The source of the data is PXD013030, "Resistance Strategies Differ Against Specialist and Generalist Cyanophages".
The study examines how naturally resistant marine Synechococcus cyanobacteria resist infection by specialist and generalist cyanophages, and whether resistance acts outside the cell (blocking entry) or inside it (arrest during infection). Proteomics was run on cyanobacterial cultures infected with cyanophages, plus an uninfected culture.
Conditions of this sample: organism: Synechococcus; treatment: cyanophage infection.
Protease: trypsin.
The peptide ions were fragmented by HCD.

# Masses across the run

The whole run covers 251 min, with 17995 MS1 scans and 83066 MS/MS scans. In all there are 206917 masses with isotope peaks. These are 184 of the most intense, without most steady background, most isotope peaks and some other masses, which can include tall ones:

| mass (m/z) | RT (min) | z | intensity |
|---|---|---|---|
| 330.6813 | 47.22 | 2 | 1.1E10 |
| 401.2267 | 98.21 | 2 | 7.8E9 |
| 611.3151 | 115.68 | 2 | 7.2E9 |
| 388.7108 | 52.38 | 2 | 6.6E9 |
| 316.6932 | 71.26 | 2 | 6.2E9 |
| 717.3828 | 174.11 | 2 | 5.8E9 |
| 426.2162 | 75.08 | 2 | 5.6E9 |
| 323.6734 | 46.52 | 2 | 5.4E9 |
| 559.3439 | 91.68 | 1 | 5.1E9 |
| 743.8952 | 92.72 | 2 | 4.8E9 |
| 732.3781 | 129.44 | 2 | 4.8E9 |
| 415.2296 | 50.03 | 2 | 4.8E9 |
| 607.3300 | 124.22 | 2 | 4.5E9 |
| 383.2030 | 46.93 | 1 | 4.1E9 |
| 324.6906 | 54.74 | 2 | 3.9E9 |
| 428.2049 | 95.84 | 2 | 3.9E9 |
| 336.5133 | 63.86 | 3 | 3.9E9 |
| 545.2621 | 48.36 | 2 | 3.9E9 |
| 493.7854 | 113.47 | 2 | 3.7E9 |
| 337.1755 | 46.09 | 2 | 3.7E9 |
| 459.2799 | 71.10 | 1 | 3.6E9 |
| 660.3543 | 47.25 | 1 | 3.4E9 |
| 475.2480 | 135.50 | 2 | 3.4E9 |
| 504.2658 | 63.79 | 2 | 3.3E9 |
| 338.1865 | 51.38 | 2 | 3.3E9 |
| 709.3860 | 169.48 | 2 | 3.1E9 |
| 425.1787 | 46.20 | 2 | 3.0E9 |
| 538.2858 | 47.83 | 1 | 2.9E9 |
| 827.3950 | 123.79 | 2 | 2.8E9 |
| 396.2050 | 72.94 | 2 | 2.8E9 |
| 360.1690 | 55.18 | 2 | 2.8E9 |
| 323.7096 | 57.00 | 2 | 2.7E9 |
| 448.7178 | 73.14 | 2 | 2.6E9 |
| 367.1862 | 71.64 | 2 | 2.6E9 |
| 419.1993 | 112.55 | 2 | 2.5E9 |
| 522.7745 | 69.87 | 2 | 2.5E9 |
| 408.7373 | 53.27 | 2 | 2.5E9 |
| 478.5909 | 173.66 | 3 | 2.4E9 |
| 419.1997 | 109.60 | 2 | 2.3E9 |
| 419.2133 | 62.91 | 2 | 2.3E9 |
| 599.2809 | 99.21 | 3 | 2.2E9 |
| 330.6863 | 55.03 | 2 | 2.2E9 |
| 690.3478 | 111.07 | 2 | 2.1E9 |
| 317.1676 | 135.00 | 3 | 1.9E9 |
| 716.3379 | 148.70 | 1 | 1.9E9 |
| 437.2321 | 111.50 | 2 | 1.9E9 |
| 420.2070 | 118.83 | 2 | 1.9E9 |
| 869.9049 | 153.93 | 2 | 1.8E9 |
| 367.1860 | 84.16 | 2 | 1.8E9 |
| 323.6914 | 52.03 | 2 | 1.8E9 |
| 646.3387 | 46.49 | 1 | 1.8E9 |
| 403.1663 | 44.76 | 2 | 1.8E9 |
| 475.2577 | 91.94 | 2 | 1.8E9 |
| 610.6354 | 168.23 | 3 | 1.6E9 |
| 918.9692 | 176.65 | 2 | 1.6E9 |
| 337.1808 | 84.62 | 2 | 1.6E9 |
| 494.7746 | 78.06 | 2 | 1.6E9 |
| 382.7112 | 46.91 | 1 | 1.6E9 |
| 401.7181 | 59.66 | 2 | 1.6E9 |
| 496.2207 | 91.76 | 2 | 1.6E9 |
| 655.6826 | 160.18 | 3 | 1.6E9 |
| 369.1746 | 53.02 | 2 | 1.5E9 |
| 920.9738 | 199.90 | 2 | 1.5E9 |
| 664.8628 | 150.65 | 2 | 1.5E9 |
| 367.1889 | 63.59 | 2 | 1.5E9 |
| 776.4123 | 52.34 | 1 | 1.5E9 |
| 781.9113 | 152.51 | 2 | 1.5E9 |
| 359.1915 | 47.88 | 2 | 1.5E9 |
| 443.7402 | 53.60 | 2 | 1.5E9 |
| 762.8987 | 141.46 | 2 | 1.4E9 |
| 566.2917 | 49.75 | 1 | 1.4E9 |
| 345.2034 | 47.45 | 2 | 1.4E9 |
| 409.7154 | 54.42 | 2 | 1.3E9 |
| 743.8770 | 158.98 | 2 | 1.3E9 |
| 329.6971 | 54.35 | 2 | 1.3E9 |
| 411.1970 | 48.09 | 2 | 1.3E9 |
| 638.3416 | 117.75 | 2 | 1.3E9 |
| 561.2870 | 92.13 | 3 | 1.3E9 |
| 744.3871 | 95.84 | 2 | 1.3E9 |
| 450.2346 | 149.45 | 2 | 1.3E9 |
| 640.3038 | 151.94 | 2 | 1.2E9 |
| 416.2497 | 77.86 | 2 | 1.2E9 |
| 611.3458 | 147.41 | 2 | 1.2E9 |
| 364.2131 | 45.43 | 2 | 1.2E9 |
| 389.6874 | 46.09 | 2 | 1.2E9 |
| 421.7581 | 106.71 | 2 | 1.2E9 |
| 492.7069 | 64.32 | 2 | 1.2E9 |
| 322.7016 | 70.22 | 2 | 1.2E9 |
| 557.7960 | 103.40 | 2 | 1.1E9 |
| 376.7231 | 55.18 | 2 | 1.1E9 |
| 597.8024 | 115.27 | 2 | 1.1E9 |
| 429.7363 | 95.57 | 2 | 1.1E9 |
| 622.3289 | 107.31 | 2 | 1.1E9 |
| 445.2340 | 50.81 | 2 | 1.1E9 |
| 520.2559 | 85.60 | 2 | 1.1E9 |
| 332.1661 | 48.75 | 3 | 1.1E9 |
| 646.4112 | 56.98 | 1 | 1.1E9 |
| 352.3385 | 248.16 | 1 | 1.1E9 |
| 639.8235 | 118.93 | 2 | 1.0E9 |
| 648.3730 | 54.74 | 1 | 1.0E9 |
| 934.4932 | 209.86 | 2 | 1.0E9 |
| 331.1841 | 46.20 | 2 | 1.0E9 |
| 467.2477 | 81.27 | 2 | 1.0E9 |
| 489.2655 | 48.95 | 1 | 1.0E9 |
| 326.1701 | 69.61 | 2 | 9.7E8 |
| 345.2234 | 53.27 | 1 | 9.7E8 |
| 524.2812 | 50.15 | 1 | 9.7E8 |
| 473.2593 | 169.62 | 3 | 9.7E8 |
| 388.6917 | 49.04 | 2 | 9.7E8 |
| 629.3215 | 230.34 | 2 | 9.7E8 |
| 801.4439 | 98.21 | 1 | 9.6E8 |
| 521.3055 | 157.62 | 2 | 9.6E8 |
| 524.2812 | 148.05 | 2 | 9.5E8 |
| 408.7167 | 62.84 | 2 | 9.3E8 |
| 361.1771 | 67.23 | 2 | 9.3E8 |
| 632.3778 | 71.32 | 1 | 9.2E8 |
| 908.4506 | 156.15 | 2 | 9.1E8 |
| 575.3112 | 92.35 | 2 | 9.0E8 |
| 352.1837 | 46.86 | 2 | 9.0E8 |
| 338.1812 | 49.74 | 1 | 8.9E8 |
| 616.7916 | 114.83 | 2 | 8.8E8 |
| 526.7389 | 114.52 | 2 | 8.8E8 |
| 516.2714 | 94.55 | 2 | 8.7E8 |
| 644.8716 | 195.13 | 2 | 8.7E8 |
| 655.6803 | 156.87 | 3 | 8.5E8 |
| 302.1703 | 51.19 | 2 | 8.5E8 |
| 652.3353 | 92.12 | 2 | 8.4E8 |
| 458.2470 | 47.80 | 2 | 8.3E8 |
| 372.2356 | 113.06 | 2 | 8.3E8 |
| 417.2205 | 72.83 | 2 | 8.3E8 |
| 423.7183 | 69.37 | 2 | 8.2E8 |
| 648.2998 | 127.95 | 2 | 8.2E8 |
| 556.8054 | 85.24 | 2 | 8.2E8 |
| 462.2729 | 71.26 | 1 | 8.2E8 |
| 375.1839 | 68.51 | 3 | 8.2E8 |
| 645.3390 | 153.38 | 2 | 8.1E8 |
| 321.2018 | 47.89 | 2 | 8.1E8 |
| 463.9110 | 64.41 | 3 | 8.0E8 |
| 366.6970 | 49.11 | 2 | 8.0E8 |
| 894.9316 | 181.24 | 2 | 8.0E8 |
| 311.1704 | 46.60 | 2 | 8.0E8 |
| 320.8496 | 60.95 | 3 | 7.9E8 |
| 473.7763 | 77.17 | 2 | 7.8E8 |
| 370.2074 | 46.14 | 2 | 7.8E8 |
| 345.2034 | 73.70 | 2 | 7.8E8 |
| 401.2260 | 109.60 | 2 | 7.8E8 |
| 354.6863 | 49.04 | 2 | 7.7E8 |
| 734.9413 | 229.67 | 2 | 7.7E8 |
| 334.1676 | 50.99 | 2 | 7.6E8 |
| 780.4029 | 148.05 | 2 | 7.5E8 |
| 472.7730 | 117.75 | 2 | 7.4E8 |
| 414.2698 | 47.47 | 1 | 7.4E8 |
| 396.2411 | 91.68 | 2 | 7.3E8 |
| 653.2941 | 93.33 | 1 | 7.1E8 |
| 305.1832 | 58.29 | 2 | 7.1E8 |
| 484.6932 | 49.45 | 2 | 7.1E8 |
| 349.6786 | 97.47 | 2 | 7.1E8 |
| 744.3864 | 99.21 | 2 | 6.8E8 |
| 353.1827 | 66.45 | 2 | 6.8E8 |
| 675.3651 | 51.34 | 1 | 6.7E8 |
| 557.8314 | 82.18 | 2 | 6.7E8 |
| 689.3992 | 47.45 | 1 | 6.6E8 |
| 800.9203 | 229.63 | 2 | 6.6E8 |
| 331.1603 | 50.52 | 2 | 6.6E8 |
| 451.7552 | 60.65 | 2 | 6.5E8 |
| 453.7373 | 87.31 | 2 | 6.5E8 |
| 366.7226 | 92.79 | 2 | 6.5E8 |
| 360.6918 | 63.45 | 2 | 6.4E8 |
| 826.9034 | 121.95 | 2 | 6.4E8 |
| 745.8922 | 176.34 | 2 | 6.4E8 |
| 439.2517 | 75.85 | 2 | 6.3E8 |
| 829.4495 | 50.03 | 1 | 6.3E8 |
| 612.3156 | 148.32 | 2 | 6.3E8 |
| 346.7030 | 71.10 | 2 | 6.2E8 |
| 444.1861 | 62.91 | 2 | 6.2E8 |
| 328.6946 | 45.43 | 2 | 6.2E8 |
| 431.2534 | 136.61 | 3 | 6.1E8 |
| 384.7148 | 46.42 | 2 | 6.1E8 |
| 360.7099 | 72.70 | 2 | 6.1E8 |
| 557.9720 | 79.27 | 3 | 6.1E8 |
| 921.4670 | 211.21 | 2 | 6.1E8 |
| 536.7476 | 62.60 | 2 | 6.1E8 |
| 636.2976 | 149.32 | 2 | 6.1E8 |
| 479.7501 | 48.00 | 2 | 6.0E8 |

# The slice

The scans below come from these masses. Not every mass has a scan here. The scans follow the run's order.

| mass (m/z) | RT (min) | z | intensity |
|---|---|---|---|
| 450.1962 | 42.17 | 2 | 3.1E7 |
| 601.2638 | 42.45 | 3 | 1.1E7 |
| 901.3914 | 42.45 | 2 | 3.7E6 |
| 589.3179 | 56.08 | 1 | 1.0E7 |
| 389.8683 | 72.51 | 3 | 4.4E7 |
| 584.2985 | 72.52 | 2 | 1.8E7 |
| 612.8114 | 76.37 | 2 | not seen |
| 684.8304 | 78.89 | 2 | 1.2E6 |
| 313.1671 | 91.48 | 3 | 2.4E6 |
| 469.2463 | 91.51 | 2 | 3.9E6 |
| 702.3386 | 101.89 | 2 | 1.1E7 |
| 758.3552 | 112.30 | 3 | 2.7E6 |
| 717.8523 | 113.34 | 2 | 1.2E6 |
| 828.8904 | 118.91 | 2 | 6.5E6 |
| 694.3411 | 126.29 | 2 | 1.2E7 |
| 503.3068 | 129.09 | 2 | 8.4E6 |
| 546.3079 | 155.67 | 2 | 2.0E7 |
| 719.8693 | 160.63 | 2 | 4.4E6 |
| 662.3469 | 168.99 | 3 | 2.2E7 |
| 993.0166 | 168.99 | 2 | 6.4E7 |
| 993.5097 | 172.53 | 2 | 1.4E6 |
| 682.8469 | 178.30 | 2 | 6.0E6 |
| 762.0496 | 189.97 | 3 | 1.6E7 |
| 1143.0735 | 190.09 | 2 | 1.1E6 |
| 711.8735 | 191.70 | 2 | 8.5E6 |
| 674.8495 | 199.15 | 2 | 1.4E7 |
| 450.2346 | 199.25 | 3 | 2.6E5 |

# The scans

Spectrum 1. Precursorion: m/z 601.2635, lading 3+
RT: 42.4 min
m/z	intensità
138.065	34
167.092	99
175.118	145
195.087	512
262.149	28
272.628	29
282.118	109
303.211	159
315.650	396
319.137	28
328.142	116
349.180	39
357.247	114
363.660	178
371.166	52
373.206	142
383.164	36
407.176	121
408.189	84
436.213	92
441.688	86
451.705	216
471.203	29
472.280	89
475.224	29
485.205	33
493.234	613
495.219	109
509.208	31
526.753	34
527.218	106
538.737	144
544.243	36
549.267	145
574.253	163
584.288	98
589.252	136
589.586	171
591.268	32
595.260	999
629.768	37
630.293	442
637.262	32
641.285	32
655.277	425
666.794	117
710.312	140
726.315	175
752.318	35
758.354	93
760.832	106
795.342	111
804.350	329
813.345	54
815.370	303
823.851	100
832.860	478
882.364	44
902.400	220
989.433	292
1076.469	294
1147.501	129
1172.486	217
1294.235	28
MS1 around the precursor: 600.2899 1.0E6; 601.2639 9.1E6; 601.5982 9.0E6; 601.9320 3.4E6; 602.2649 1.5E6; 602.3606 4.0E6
Proposed sequence: HGSTSGQASSSGQHGSSSR
How sure: high
Peak assignments:
- precursor-18^3+, 595.260
- y5, 493.234
- b2, 195.087
- y18^2+, 832.860
- y6, 630.293
- b7, 655.277
- y6^2+, 315.650
- y17^2+, 804.350
- y8, 815.370
- y11, 1076.469
- y10, 989.433
- y9, 902.400
- b13, 1172.486
- y9^2+, 451.705
- b8^2+, 363.660
- b8, 726.315
- y12^2+, 574.253
- y1, 175.118
- y11^2+, 538.737
- y15^2+, 710.312
- y12, 1147.501
- b9^2+, 407.176
- y14^2+, 666.794
- b7^2+, 328.142
- y10^2+, 495.219
- b3, 282.118
- b6, 527.218
- y16^2+, 760.832
- y18-18^2+, 823.851
- a2, 167.092
- y7, 758.354
- y4, 436.213
- b10-18^2+, 441.688
- y8^2+, 408.189
- b9, 813.345
- y7-17^2+, 371.166
- b10-18, 882.364
- y3, 349.180
- y13-17^2+, 629.768
- b4, 383.164
- y16-17^2+, 752.318
- b11-18^2+, 485.205
- b7-18, 637.262
- b6-18, 509.208
- y5-18, 475.224
- y2, 262.149
- b7-18^2+, 319.137

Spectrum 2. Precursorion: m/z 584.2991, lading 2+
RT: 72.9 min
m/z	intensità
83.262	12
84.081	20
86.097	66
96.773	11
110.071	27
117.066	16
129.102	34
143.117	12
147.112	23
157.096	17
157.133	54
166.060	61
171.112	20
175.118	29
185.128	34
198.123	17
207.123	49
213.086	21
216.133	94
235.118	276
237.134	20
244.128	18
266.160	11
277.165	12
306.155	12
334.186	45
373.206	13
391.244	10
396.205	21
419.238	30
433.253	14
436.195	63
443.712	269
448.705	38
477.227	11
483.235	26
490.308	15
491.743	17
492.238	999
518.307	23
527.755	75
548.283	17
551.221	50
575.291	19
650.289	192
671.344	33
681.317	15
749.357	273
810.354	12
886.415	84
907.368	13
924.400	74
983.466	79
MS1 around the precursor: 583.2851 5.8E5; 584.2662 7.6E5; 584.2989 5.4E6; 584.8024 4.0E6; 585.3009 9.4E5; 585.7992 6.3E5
Proposed sequence: LAPHVVDC(+57.02)TR
How sure: high
Peak assignments:
- y8^2+, 492.238
- PH internal, 235.118
- y6, 749.357
- y7^2+, 443.712
- y5, 650.289
- y7, 886.415
- y8, 983.466
- y9^2+, 527.755
- L/I immonium, 86.097
- y3, 436.195
- a2, 157.133
- y4, 551.221
- PH-28 internal, 207.123
- PHV internal, 334.186
- b2, 185.128
- b4, 419.238
- y1, 175.118
- H immonium, 110.071
- y8-18^2+, 483.235
- b5, 518.307
- HV internal, 237.134
- precursor-18^2+, 575.291
- PHVVD internal, 548.283
- a5, 490.308
- PHVV internal, 433.253
- APH internal, 306.155
- a4, 391.244

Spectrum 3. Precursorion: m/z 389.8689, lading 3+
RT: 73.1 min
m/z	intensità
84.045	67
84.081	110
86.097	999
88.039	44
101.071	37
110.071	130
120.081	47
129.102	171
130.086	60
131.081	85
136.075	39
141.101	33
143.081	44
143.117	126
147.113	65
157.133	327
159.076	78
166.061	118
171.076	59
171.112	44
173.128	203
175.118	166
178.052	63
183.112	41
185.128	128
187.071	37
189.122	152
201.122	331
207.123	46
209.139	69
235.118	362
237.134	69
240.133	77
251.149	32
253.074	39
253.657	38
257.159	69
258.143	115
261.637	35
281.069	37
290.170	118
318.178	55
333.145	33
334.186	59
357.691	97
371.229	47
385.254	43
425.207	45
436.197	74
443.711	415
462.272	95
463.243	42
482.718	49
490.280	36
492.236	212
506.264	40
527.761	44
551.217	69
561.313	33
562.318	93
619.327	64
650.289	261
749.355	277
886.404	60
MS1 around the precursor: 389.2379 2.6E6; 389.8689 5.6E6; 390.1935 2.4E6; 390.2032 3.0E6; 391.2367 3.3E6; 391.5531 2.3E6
The same neutral mass as scan 2, at another charge and at about the same time. Shared peaks include scan 2's y3, y4, y5, y6, y7, y7^2+, y8^2+ and y9^2+.
Proposed sequence: LAPHVVDC(+57.02)TR
How sure: high
Peak assignments:
- L/I immonium, 86.097
- y7^2+, 443.711
- PH internal, 235.118
- a2, 157.133
- y6, 749.355
- y5, 650.289
- y8^2+, 492.236
- y1, 175.118
- H immonium, 110.071
- b2, 185.128
- y3, 436.197
- y4, 551.217
- HV internal, 237.134
- HV-28 internal, 209.139
- y7, 886.404
- PHV internal, 334.186
- PH-28 internal, 207.123
- y9^2+, 527.761
- D immonium, 88.039

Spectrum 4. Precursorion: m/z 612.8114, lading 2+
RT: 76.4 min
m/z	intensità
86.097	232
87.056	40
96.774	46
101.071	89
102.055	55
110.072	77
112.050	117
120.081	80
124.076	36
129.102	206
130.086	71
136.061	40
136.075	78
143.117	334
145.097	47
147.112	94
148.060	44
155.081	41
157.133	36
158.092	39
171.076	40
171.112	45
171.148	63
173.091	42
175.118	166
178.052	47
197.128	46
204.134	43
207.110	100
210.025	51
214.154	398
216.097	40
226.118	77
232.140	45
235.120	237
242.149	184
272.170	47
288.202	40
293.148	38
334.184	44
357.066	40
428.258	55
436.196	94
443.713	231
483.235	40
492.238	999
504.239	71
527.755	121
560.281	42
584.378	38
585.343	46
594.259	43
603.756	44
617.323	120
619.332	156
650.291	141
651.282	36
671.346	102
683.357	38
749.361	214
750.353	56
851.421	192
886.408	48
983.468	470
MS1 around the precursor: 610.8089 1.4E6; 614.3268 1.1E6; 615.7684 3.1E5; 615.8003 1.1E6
Relative to scan 3, the neutral mass is about 57.02 Da heavier. The peaks in common include that scan's y1, y3, y5, y6, y7, y7^2+, y8^2+ and y9^2+. Shifted by that mass: that scan's b2 to 242.149.
Proposed sequence: (+57.02)-LAPHVVDC(+57.02)TR
How sure: fairly high
Peak assignments:
- y8^2+, 492.238
- y8, 983.468
- a2, 214.154
- a1, 143.117
- PH internal, 235.120
- L/I immonium, 86.097
- y7^2+, 443.713
- y6, 749.361
- b2, 242.149
- y1, 175.118
- y5, 650.291
- y9^2+, 527.755
- y3, 436.196
- H immonium, 110.072
- y7, 886.408
- b1, 171.112
- PHV internal, 334.184
- y8-18^2+, 483.235
- y1-17, 158.092

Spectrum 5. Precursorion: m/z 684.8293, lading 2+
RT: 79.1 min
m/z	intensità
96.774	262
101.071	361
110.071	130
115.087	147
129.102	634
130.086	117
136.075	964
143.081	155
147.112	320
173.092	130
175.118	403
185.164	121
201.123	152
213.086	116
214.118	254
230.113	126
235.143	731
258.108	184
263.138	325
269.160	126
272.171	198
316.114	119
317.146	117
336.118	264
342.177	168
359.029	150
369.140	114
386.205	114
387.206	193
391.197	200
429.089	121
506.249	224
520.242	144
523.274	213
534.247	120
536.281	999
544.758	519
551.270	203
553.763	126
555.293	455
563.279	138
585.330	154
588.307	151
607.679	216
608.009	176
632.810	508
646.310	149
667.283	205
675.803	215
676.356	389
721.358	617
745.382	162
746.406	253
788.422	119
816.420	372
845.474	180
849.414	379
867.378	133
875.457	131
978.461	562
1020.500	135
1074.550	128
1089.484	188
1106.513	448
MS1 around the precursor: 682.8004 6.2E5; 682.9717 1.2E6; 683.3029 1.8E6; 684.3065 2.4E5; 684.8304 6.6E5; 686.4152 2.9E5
Proposed sequence: YVQEQGQPTYR
How sure: high
Peak assignments:
- y4, 536.281
- Y immonium, 136.075
- a2, 235.143
- y6, 721.358
- y8, 978.461
- y9-18^2+, 544.758
- y9, 1106.513
- y1, 175.118
- y7, 849.414
- Q immonium, 101.071
- b2, 263.138
- b3, 391.197
- y9-17, 1089.484
- b4, 520.242
- y9^2+, 553.763

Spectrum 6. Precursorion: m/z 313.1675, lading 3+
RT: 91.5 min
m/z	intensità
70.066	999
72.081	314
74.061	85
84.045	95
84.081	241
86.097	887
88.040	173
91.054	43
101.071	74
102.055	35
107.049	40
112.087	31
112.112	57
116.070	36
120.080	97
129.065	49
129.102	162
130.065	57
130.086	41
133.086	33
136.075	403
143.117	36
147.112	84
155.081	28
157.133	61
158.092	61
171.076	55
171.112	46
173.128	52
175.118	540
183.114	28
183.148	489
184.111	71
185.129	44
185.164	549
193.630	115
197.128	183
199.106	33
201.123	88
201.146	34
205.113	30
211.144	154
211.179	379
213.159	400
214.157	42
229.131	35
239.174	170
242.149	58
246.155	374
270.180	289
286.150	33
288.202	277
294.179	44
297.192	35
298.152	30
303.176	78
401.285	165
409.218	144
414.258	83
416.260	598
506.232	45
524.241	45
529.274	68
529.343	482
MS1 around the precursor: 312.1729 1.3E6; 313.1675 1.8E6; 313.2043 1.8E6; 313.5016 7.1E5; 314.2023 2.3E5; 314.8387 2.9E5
Proposed sequence: KWVDYAR
How sure: fairly high
Peak assignments:
- y1, 175.118
- Y immonium, 136.075
- y2, 246.155
- V immonium, 72.081
- K-17 immonium, 84.081
- D immonium, 88.040
- y3, 409.218
- b4, 529.274
- b2^2+, 158.092
- y4-18, 506.232
- y4, 524.241
- y2-17, 229.131
- R-17 immonium, 112.087
- b2-17, 298.152
- y3^2+, 205.113

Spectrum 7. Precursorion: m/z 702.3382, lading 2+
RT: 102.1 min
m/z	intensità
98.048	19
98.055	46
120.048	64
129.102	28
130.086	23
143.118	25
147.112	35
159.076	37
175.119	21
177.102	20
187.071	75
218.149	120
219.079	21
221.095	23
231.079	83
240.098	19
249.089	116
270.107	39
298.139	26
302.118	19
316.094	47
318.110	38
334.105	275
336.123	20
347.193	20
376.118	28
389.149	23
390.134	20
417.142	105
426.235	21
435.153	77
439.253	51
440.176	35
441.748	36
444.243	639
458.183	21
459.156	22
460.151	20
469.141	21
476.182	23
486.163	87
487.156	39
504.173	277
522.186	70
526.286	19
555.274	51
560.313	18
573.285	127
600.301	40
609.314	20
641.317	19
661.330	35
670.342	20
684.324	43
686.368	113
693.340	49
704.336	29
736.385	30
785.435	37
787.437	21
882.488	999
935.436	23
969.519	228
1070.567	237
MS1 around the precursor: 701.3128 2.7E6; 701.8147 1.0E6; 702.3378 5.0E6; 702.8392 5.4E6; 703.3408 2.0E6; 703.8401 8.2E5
Proposed sequence: DAM(+15.99)TSPVLEPEAK
How sure: high
Peak assignments:
- y8, 882.488
- y4, 444.243
- b5-18, 504.173
- b3, 334.105
- y10, 1070.567
- y9, 969.519
- y5, 573.285
- y2, 218.149
- M(+15.99)T internal, 249.089
- y6, 686.368
- b4-18, 417.142
- M(+15.99)T-18 internal, 231.079
- b4, 435.153
- b2, 187.071
- b5, 522.186
- PVLE internal, 439.253
- y5-18, 555.274
- b3-18, 316.094
- y11-18^2+, 600.301
- b3-64, 270.107
- M(+15.99)TS-18 internal, 318.110
- a2, 159.076
- y7, 785.435
- y8^2+, 441.748
- y1, 147.112
- y1-18, 129.102
- PEA internal, 298.139
- M(+15.99)T-28 internal, 221.095
- y1-17, 130.086
- y4-18, 426.235
- b5-64, 458.183
- AM(+15.99) internal, 219.079
- precursor-64^2+, 670.342
- y3, 347.193
- M(+15.99)TS internal, 336.123

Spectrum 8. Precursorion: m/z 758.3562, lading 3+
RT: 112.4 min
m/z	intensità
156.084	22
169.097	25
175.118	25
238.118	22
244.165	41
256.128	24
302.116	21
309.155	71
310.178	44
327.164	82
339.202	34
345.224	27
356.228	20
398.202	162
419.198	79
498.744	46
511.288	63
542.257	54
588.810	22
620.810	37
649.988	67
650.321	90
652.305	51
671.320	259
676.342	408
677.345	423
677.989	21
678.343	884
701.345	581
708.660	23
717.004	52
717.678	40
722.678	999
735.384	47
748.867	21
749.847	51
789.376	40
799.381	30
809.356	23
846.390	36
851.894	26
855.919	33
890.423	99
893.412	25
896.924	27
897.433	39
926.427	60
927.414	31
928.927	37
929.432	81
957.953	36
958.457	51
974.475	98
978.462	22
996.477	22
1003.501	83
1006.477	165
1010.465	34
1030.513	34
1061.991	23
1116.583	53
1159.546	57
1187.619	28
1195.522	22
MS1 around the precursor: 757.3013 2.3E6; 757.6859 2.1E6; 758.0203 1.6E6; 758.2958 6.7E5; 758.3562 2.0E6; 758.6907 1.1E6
Proposed sequence: AMPNM(+15.99)LVFRPGDGNETSGAYK isolated at M+2
How sure: medium
Also possible: AM(+15.99)PNMLVFRPGDGNETSGAYK isolated at M+2, very low
These differ only in where the modification sits.
Peak assignments under the best match:
- y17^2+, 929.432
- y9, 926.427
- y14^2+, 749.847
- y2, 310.178
- y16^2+, 855.919
- y15^2+, 799.381
- y12, 1195.522

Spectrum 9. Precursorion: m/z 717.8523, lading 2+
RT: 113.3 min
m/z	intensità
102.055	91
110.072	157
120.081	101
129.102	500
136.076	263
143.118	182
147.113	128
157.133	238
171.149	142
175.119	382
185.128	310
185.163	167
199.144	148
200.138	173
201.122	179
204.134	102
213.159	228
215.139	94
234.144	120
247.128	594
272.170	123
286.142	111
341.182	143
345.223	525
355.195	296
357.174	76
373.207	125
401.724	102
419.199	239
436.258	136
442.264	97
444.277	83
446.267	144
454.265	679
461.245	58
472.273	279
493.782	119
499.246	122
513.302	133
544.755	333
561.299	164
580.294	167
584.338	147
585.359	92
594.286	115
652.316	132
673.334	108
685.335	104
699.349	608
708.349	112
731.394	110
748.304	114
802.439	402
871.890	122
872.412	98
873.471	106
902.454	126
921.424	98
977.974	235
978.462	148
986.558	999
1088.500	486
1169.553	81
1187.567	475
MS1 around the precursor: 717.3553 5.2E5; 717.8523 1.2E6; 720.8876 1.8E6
Proposed sequence: AKIEAAGGTC(+57.02)EVLD isolated at M+1
How sure: fairly high
Peak assignments:
- y2, 247.128
- b11, 1088.500
- b12, 1187.567
- b11^2+, 544.755
- b2, 200.138
- b6, 584.338
- b8-17^2+, 341.182
- b5, 513.302
- b12^2+, 594.286
- precursor-18^2+, 708.349
- b4, 442.264
- E immonium, 102.055
- b12-18, 1169.553

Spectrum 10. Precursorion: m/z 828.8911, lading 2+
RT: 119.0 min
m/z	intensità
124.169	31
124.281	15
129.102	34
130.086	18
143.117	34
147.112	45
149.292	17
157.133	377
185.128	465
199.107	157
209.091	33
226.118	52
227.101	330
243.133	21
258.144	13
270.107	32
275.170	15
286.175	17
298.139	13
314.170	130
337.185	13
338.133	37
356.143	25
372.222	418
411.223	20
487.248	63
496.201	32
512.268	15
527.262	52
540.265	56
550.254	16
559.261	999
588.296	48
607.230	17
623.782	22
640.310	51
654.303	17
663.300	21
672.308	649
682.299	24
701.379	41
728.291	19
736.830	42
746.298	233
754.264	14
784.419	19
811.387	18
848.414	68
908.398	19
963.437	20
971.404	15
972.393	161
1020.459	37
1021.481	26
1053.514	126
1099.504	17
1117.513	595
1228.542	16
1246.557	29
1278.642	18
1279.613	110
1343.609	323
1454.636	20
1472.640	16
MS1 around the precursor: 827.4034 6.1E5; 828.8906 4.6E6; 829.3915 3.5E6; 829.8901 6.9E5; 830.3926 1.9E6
Proposed sequence: ALEPEPGDM(+15.99)LTDPQK
How sure: high
Peak assignments:
- y10^2+, 559.261
- y12^2+, 672.308
- y10, 1117.513
- b2, 185.128
- y3, 372.222
- a2, 157.133
- EP internal, 227.101
- y12, 1343.609
- EP-28 internal, 199.107
- b3, 314.170
- y10-64, 1053.514
- y12-64, 1279.613
- y7, 848.414
- y4, 487.248
- b5, 540.265
- y10-64^2+, 527.262
- PQ internal, 226.118
- y12-64^2+, 640.310
- y5, 588.296
- y1, 147.112
- y13^2+, 736.830
- y6, 701.379
- EPE-18 internal, 338.133
- y9, 1020.459
- y1-18, 129.102
- EP-18 internal, 209.091
- PGD internal, 270.107
- PEPGD internal, 496.201
- y11, 1246.557
- EPE internal, 356.143
- y11^2+, 623.782
- LE internal, 243.133
- y12-18^2+, 663.300
- y8, 963.437
- b4, 411.223
- y13-18, 1454.636
- y7-64, 784.419
- y1-17, 130.086
- y10-18, 1099.504
- a3, 286.175
- y10-18^2+, 550.254
- y11-18, 1228.542
- y13, 1472.640
- a5, 512.268
- y2, 275.170
- y2-17, 258.144

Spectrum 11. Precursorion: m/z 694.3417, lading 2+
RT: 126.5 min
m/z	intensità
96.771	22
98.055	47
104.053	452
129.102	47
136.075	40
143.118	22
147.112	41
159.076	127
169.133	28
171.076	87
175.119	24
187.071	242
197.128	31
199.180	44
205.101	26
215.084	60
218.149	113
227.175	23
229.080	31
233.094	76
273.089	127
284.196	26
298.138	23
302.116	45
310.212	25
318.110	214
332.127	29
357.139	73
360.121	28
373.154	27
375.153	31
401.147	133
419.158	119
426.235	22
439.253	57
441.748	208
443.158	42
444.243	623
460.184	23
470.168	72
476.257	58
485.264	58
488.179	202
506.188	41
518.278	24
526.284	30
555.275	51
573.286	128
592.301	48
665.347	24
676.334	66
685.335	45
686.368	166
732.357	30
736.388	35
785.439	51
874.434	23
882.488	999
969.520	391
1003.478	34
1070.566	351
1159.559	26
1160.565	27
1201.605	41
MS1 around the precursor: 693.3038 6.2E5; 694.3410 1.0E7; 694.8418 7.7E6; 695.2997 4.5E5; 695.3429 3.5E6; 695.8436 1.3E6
Relative to scan 7, this peptide measures about 15.99 Da lighter. Shared peaks include that scan's y4, y5, y6, y7, y8, y8^2+, y9 and y10. Moved by the same mass: scan 7's b3 to 318.110, b4 to 419.158, b5 to 506.188.
Proposed sequence: DAMTSPVLEPEAK
How sure: high
Peak assignments:
- y8, 882.488
- y4, 444.243
- M immonium, 104.053
- y9, 969.520
- y10, 1070.566
- b2, 187.071
- b3, 318.110
- y8^2+, 441.748
- b5-18, 488.179
- y6, 686.368
- b4-18, 401.147
- y5, 573.286
- a2, 159.076
- b4, 419.158
- y2, 218.149
- MT internal, 233.094
- MT-18 internal, 215.084
- y9-18^2+, 476.257
- y9^2+, 485.264
- PVLE internal, 439.253
- y5-18, 555.275
- y7, 785.439
- y11-18^2+, 592.301
- y1-18, 129.102
- precursor-18^2+, 685.335
- y1, 147.112
- b5, 506.188
- y11, 1201.605
- PV internal, 197.128
- PV-28 internal, 169.133
- MT-28 internal, 205.101
- PVL internal, 310.212
- PVLEPE internal, 665.347
- PEA internal, 298.138
- y4-18, 426.235

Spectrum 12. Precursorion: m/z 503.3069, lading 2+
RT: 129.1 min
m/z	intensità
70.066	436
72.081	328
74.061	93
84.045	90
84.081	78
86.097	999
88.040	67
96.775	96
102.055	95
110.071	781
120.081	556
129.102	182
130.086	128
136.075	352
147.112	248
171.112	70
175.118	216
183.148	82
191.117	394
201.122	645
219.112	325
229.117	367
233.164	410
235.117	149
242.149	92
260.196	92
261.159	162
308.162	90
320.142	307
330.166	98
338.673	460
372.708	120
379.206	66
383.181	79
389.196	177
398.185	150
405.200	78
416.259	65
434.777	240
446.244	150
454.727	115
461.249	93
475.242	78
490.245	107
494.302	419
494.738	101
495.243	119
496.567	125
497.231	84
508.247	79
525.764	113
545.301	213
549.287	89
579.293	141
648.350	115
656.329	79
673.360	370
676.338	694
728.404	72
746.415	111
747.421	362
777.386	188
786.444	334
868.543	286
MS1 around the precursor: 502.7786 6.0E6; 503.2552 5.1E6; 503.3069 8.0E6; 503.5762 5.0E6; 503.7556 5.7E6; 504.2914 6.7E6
Proposed sequence: HPLVEGLLK
How sure: fairly high
Peak assignments:
- L/I immonium, 86.097
- H immonium, 110.071
- P immonium, 70.066
- precursor-18^2+, 494.302
- V immonium, 72.081
- y8, 868.543
- y1, 147.112
- y8^2+, 434.777
- y1-18, 129.102
- b2, 235.117
- y1-17, 130.086
- b7, 746.415
- E immonium, 102.055
- y2, 260.196
- b6-18^2+, 308.162
- E-18 immonium, 84.045
- K-17 immonium, 84.081
- b7-18, 728.404

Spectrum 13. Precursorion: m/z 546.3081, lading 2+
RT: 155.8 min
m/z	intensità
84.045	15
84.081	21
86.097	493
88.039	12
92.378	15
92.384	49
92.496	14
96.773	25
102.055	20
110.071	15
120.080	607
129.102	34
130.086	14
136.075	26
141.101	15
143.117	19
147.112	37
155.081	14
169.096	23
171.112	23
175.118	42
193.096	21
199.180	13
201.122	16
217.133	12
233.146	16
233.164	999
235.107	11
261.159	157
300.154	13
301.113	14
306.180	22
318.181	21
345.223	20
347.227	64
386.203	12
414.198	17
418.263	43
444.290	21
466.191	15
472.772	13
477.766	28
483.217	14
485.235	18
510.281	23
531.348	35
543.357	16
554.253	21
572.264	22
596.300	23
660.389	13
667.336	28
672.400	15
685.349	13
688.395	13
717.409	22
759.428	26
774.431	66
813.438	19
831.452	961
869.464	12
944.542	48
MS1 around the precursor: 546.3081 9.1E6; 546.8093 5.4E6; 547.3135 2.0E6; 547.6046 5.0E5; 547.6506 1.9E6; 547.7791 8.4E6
Proposed sequence: FIGGGELASLK
How sure: high
Peak assignments:
- a2, 233.164
- y9, 831.452
- F immonium, 120.080
- L/I immonium, 86.097
- b2, 261.159
- y8, 774.431
- y3, 347.227
- y10, 944.542
- y4, 418.263
- y1, 147.112
- y5, 531.348
- y1-18, 129.102
- IG internal, 171.112
- y7, 717.409
- K-17 immonium, 84.081
- b3, 318.181
- E immonium, 102.055
- IG-28 internal, 143.117
- y9-18, 813.438
- SL internal, 201.122
- E-18 immonium, 84.045
- y1-17, 130.086
- GGGE internal, 301.113
- y6, 660.389
- y10^2+, 472.772
- GEL internal, 300.154

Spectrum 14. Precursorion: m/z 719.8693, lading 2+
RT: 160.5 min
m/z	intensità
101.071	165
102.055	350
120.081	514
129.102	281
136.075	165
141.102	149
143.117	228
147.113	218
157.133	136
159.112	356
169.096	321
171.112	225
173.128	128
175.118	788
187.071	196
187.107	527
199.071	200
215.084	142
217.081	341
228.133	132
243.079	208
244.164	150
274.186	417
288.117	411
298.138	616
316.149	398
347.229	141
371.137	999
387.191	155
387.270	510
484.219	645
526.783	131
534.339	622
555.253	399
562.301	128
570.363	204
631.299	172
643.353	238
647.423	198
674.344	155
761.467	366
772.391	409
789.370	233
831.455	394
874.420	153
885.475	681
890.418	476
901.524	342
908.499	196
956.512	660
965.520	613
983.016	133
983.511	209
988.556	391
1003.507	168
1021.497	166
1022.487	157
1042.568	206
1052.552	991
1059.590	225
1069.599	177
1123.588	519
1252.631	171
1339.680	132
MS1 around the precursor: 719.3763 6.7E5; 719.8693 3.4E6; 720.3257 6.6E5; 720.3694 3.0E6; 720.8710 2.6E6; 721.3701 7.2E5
Proposed sequence: VSEASGM(+15.99)NLFIVR
How sure: high
Peak assignments:
- y9, 1052.552
- y1, 175.118
- y4, 534.339
- b3-18, 298.138
- y8, 965.520
- b2, 187.107
- y10, 1123.588
- F immonium, 120.081
- y3, 387.270
- y2, 274.186
- SEA internal, 288.117
- b3, 316.149
- y9-64, 988.556
- y6, 761.467
- a2, 159.112
- E immonium, 102.055
- y8-64, 901.524
- SE internal, 217.081
- b2-18, 169.096
- y10-64, 1059.590
- SE-18 internal, 199.071
- y5, 647.423
- y7, 908.499
- y11, 1252.631
- b4, 387.191
- NL internal, 228.133
- y9^2+, 526.783
- y10^2+, 562.301

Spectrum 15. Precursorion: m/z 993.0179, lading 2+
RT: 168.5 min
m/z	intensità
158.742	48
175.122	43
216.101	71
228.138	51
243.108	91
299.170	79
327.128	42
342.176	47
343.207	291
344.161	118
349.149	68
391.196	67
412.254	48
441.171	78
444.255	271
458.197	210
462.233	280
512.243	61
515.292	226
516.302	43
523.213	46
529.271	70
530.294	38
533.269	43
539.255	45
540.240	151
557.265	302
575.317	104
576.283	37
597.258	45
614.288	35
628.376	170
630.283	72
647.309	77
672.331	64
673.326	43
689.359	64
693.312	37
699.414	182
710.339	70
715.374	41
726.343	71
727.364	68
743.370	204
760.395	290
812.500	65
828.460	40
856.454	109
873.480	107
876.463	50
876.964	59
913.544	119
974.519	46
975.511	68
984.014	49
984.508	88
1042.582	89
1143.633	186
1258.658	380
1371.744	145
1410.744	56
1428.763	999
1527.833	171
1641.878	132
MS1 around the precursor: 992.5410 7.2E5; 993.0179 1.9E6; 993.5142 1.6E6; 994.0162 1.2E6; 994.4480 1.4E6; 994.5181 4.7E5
Proposed sequence: TNQNVGLDTETLALATPAR
How sure: high
Peak assignments:
- y14, 1428.763
- y12, 1258.658
- b5, 557.265
- y3, 343.207
- y4, 444.255
- y5, 515.292
- b4, 458.197
- y11, 1143.633
- y7, 699.414
- y15, 1527.833
- y6, 628.376
- b5-17, 540.240
- y13, 1371.744
- y16, 1641.878
- y9, 913.544
- NQ internal, 243.108
- y10, 1042.582
- precursor-17^2+, 984.508
- b4-17, 441.171
- b7-17, 710.339
- a5, 529.271
- b7, 727.364
- y8, 812.500
- y17-17^2+, 876.964
- y14-18, 1410.744
- y17-18^2+, 876.463
- precursor-18^2+, 984.014
- QNV internal, 342.176
- b6-17, 597.258
- b5-18, 539.255
- b3-17, 327.128
- b6, 614.288

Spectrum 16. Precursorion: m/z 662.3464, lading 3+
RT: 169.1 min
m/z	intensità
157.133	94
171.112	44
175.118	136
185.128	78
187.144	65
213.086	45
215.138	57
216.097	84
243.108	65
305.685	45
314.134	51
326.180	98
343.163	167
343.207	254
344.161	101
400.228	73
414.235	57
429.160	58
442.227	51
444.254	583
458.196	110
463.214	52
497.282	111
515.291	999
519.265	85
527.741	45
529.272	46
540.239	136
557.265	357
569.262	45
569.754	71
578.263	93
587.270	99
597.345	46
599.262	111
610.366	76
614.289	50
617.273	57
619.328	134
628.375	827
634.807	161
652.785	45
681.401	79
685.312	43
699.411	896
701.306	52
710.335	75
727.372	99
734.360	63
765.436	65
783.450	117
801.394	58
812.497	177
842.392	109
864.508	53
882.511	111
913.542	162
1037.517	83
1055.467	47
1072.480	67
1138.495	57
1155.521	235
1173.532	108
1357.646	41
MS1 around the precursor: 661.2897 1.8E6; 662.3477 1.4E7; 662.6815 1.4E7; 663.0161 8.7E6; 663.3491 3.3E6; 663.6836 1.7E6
The same neutral mass as scan 15, in a different charge state. Recurring here: that scan's b7, y3, y4, y5, y6, y7, y8 and y9.
Proposed sequence: TNQNVGLDTETLALATPAR
How sure: high
Peak assignments:
- y5, 515.291
- y7, 699.411
- y6, 628.375
- y4, 444.254
- b5, 557.265
- y3, 343.207
- b11-18, 1155.521
- y8, 812.497
- y9, 913.542
- y1, 175.118
- b5-17, 540.239
- y5-18, 497.282
- b4, 458.196
- b8, 842.392
- b11, 1173.532
- b7, 727.372
- y3-17, 326.180
- LA-28 internal, 157.133
- b2, 216.097
- y7-18, 681.401
- LA internal, 185.128
- y6-18, 610.366
- b10, 1072.480
- TL-28 internal, 187.144
- NQ internal, 243.108
- TL internal, 215.138
- b6, 614.289
- b10-17, 1055.467
- a5, 529.272
- y6-18^2+, 305.685
- GL internal, 171.112
- b13, 1357.646

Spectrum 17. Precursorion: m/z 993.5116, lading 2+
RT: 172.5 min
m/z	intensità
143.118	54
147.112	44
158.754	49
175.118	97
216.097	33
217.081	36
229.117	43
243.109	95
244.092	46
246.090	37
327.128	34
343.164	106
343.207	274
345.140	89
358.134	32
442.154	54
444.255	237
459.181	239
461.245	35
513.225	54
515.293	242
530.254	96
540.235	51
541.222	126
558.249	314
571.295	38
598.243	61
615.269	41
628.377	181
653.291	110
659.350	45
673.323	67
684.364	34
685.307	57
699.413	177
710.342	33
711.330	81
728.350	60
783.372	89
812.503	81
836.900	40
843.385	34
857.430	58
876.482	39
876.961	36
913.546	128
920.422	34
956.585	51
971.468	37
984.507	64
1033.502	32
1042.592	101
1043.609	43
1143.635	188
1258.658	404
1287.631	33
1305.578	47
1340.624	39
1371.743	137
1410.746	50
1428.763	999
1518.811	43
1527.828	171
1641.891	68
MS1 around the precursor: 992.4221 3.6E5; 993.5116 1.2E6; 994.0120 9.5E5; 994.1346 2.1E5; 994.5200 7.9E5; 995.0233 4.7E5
Compared with scan 15, this peptide measures about 0.99 Da heavier. Recurring here: that scan's y9, y10, y11, y12, y13, y14, y15 and y16. Moved by the same mass: scan 15's b4 to 459.181, b5 to 558.249, b6 to 615.269, b7 to 728.350.
Proposed sequence: TN(+0.98)QNVGLDTETLALATPAR
How sure: fairly high
Also possible: TNQ(+0.98)NVGLDTETLALATPAR, very low
These differ only in where the modification sits.
Peak assignments under the best match:
- y14, 1428.763
- y12, 1258.658
- b5, 558.249
- y3, 343.207
- y5, 515.293
- b4, 459.181
- y4, 444.255
- y11, 1143.635
- y6, 628.377
- y7, 699.413
- y15, 1527.828
- y13, 1371.743
- y9, 913.546
- b5-17, 541.222
- y10, 1042.592
- y1, 175.118
- a5, 530.254
- QN internal, 243.109
- b3, 345.140
- y8, 812.503
- b7-17, 711.330
- y16, 1641.891
- precursor-18^2+, 984.507
- b6-17, 598.243
- b7, 728.350
- b4-17, 442.154
- b5-18, 540.235
- y14-18, 1410.746
- N(+0.98)Q internal, 244.092
- LD internal, 229.117
- b6, 615.269
- b13-18, 1340.624
- y17-17^2+, 876.961
- b2, 217.081
- b8, 843.385
- b3-18, 327.128
- b7-18, 710.342
- N(+0.98)Q-28 internal, 216.097
- N(+0.98)QN internal, 358.134

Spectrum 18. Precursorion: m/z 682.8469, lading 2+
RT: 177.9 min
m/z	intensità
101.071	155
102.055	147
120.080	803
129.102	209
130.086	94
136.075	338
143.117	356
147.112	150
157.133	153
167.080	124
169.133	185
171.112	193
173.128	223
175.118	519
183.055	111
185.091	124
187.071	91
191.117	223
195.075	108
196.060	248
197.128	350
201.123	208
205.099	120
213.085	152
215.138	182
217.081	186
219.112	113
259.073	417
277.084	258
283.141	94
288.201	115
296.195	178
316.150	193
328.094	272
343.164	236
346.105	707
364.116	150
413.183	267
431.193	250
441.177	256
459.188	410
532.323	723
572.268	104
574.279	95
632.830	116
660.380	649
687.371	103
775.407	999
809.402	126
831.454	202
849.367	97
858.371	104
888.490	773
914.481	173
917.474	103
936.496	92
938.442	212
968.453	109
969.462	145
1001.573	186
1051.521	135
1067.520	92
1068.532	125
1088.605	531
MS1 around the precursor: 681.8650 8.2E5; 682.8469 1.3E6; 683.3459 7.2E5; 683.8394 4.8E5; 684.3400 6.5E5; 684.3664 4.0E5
Proposed sequence: EM(+15.99)SLLDQPFIR
How sure: high
Peak assignments:
- y6, 775.407
- F immonium, 120.080
- y7, 888.490
- y4, 532.323
- b3-18, 346.105
- y5, 660.380
- y9, 1088.605
- y1, 175.118
- b2-18, 259.073
- b4-18, 459.188
- b2, 277.084
- SL-28 internal, 173.128
- SL internal, 201.123
- y8, 1001.573
- Q immonium, 101.071
- b2-64, 213.085
- b3, 364.116
- a1, 102.055
- y2, 288.201
- b5-18, 572.268

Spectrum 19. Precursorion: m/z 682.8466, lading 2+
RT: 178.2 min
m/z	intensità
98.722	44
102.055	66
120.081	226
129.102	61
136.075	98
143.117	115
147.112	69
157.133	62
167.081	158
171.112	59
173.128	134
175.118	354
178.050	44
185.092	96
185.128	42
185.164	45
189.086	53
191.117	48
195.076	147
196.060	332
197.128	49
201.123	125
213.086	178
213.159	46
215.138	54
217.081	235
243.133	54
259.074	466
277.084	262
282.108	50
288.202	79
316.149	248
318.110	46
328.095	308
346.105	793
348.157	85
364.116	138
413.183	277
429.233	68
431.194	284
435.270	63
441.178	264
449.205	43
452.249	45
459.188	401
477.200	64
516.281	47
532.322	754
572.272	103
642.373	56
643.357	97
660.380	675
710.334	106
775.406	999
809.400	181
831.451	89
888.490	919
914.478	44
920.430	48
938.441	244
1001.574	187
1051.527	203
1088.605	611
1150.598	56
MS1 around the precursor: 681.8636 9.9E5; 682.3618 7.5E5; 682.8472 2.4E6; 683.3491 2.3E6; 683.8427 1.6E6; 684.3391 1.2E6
Same precursor as scan 18 and at about the same time. Shared peaks include scan 18's y1, y2, y4, y5, y6, y7, y8 and y9.
Proposed sequence: EM(+15.99)SLLDQPFIR
How sure: high
Peak assignments:
- y6, 775.406
- y7, 888.490
- b3-18, 346.105
- y4, 532.322
- y5, 660.380
- y9, 1088.605
- b2-18, 259.074
- b4-18, 459.188
- y1, 175.118
- b2, 277.084
- F immonium, 120.081
- y8, 1001.574
- b2-64, 213.086
- b3, 364.116
- SL-28 internal, 173.128
- SL internal, 201.123
- b5-18, 572.272
- y5-17, 643.357
- M(+15.99)SL internal, 348.157
- y2, 288.202
- SLLD internal, 429.233
- a1, 102.055
- b4, 477.200
- y3, 435.270
- a4, 449.205

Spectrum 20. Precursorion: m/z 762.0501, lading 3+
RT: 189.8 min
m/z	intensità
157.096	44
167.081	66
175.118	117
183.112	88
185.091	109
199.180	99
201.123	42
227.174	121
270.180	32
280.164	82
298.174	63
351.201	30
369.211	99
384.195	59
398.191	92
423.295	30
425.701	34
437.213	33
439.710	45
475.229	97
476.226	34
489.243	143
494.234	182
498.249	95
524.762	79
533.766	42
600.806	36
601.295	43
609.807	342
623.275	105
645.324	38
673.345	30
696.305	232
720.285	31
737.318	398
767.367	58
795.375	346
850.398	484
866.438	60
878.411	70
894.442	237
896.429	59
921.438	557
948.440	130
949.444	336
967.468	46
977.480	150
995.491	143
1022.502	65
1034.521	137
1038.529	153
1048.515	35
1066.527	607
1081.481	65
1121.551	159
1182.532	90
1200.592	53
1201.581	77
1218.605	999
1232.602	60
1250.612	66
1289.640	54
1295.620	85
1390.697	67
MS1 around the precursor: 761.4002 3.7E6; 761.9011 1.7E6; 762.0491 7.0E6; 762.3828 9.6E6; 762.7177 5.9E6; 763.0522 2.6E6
Proposed sequence: YRDNFVVTAPSIALNEGFDR
How sure: high
Peak assignments:
- y11, 1218.605
- b9, 1066.527
- y8, 921.438
- y7, 850.398
- y6, 737.318
- b6, 795.375
- y11^2+, 609.807
- b7, 894.442
- b5, 696.305
- y4, 494.234
- y10, 1121.551
- a9, 1038.529
- b8-18, 977.480
- b8-18^2+, 489.243
- b8, 995.491
- y9, 1034.521
- y1, 175.118
- PS internal, 185.091
- y5, 623.275
- VTAP internal, 369.211
- b8^2+, 498.249
- b6^2+, 398.191
- VT-18 internal, 183.112
- PSI-18 internal, 280.164
- b9-18^2+, 524.762
- y11-17, 1201.581
- y13, 1390.697
- PS-18 internal, 167.081
- b11, 1250.612
- PSI internal, 298.174
- b11-18, 1232.602
- y12, 1289.640
- y11-18, 1200.592
- PS-28 internal, 157.096
- y11-17^2+, 601.295
- VT internal, 201.123
- b9^2+, 533.766
- y12^2+, 645.324
- y11-18^2+, 600.806
- b9-18, 1048.515
- y4-18, 476.226
- y7^2+, 425.701
- y3, 437.213
- y6-17, 720.285
- b12-18^2+, 673.345

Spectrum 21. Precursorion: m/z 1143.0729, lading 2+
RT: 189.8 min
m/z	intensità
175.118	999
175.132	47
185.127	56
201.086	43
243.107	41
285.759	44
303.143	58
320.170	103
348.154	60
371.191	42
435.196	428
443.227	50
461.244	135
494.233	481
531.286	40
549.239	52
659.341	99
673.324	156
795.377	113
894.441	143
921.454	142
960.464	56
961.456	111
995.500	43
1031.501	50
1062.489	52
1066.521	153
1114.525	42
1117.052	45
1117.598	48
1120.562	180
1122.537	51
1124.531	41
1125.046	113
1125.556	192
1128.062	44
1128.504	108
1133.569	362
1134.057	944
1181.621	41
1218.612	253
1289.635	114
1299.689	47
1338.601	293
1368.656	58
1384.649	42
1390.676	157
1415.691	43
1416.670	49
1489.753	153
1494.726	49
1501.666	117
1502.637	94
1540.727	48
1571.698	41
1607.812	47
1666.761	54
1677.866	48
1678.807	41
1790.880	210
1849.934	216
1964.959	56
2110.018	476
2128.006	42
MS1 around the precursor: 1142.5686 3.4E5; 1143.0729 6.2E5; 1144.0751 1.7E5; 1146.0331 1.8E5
Proposed sequence: YRDNFVVTAPSIALNEGFDR isolated at M+1
How sure: high
Peak assignments:
- y1, 175.118
- precursor-17^2+, 1134.057
- y4, 494.233
- b19, 2110.018
- b3, 435.196
- precursor-18^2+, 1133.569
- y11, 1218.612
- y17, 1849.934
- b16, 1790.880
- y13, 1390.676
- y14, 1489.753
- b9, 1066.521
- b7, 894.441
- y12, 1289.635
- b6, 795.377
- b2, 320.170
- b2-17, 303.143
- y18, 1964.959
- IA internal, 185.127
- b4, 549.239
- b8, 995.500

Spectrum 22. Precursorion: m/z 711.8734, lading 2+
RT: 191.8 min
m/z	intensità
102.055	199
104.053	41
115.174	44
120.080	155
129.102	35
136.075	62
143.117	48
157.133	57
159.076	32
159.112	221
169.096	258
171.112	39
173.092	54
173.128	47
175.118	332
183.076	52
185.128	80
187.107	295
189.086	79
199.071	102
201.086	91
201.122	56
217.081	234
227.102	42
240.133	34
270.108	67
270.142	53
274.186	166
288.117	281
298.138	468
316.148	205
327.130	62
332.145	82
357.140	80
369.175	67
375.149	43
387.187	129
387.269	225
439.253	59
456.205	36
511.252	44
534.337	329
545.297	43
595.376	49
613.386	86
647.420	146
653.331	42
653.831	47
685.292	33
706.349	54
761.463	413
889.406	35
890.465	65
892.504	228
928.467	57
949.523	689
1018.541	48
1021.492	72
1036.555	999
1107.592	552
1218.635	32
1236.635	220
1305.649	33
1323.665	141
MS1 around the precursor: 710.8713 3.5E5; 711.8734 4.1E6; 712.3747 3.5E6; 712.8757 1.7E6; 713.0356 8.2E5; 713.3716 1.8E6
Against scan 14, the neutral mass is about 15.99 Da lighter. The peaks in common include that scan's b3, b4, y1, y2, y3, y4, y5 and y6. Moved by the same mass: that scan's y7 to 892.504, y8 to 949.523, y9 to 1036.555, y10 to 1107.592, y11 to 1236.635.
Proposed sequence: VSEASGMNLFIVR
How sure: high
Peak assignments:
- y9, 1036.555
- y8, 949.523
- y10, 1107.592
- b3-18, 298.138
- y6, 761.463
- y1, 175.118
- y4, 534.337
- b2, 187.107
- SEA internal, 288.117
- b2-18, 169.096
- SE internal, 217.081
- y7, 892.504
- y3, 387.269
- a2, 159.112
- y11, 1236.635
- b3, 316.148
- E immonium, 102.055
- y2, 274.186
- F immonium, 120.080
- y5, 647.420
- y12, 1323.665
- b4, 387.187
- SE-18 internal, 199.071
- EA internal, 201.086
- SE-28 internal, 189.086
- b4-18, 369.175
- SEA-18 internal, 270.108
- EA-28 internal, 173.092
- EA-18 internal, 183.076
- y9-18, 1018.541
- y12-18^2+ isotope, 653.831
- SEAS internal, 375.149
- y10-18^2+, 545.297
- y12-18^2+, 653.331
- M immonium, 104.053
- b5-18, 456.205
- b9, 889.406
- y12-18, 1305.649
- AS internal, 159.076
- y11-18, 1218.635

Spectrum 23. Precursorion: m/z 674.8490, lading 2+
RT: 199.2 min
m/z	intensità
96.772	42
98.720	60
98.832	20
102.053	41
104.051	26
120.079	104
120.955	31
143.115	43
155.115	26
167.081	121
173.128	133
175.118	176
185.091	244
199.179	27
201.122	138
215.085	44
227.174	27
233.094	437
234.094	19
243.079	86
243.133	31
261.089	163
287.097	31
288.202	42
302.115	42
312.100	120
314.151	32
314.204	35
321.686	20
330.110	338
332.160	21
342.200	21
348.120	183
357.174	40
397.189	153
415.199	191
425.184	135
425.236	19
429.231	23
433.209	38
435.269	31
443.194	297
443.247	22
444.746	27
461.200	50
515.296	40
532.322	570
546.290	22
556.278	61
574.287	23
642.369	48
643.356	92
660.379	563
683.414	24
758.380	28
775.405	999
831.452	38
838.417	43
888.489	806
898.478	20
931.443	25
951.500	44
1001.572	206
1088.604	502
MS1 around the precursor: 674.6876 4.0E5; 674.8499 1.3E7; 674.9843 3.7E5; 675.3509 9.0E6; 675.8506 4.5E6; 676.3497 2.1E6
Relative to scan 19, this peptide measures about 16.00 Da lighter. Recurring here: that scan's y2, y3, y4, y5, y6, y7, y8 and y9. Moved by the same mass: that scan's b2 to 261.089, b3 to 348.120, b4 to 461.200.
Proposed sequence: EMSLLDQPFIR
How sure: high
Peak assignments:
- y6, 775.405
- y7, 888.489
- y4, 532.322
- y5, 660.379
- y9, 1088.604
- a2, 233.094
- b3-18, 330.110
- b4-18, 443.194
- y8, 1001.572
- b3, 348.120
- y1, 175.118
- b2, 261.089
- SL internal, 201.122
- SL-28 internal, 173.128
- F immonium, 120.079
- y5-17, 643.356
- b2-18, 243.079
- b5-18, 556.278
- b4, 461.200
- y2, 288.202
- a1, 102.053
- y4-17, 515.296
- LDQ internal, 357.174
- a4, 433.209
- SLL internal, 314.204
- MSL-18 internal, 314.151
- y3, 435.269
- y6-17, 758.380
- LL-28 internal, 199.179
- y7^2+, 444.746
- LL internal, 227.174
- M immonium, 104.051
- b5, 574.287
- SLLD internal, 429.231
- a5, 546.290
- LLD internal, 342.200
- MSL internal, 332.160

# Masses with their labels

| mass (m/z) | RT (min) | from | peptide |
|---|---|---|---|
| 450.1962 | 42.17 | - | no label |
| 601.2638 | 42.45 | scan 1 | HGSTSGQASSSGQHGSSSR |
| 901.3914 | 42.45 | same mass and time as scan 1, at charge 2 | HGSTSGQASSSGQHGSSSR |
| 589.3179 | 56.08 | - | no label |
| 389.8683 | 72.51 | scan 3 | LAPHVVDC(+57.02)TR |
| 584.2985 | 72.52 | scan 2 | LAPHVVDC(+57.02)TR |
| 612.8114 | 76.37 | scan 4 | (+57.02)-LAPHVVDC(+57.02)TR |
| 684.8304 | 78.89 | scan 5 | YVQEQGQPTYR |
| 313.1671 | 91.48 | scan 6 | KWVDYAR |
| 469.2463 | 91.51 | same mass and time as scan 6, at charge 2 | KWVDYAR |
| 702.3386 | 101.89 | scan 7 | DAM(+15.99)TSPVLEPEAK |
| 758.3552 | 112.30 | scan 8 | AMPNM(+15.99)LVFRPGDGNETSGAYK isolated at M+2 (uncertain) |
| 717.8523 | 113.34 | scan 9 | AKIEAAGGTC(+57.02)EVLD isolated at M+1 |
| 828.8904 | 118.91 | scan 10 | ALEPEPGDM(+15.99)LTDPQK |
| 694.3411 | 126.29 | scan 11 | DAMTSPVLEPEAK |
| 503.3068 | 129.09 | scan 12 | HPLVEGLLK |
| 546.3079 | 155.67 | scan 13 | FIGGGELASLK |
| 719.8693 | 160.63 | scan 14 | VSEASGM(+15.99)NLFIVR |
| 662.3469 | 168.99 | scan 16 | TNQNVGLDTETLALATPAR |
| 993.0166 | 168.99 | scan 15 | TNQNVGLDTETLALATPAR |
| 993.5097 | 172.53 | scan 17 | TN(+0.98)QNVGLDTETLALATPAR (site uncertain) |
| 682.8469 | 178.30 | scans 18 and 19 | EM(+15.99)SLLDQPFIR |
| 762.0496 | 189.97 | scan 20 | YRDNFVVTAPSIALNEGFDR |
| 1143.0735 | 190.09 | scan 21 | YRDNFVVTAPSIALNEGFDR isolated at M+1 |
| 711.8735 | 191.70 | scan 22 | VSEASGMNLFIVR |
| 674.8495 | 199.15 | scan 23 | EMSLLDQPFIR |
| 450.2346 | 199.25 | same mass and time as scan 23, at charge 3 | EMSLLDQPFIR |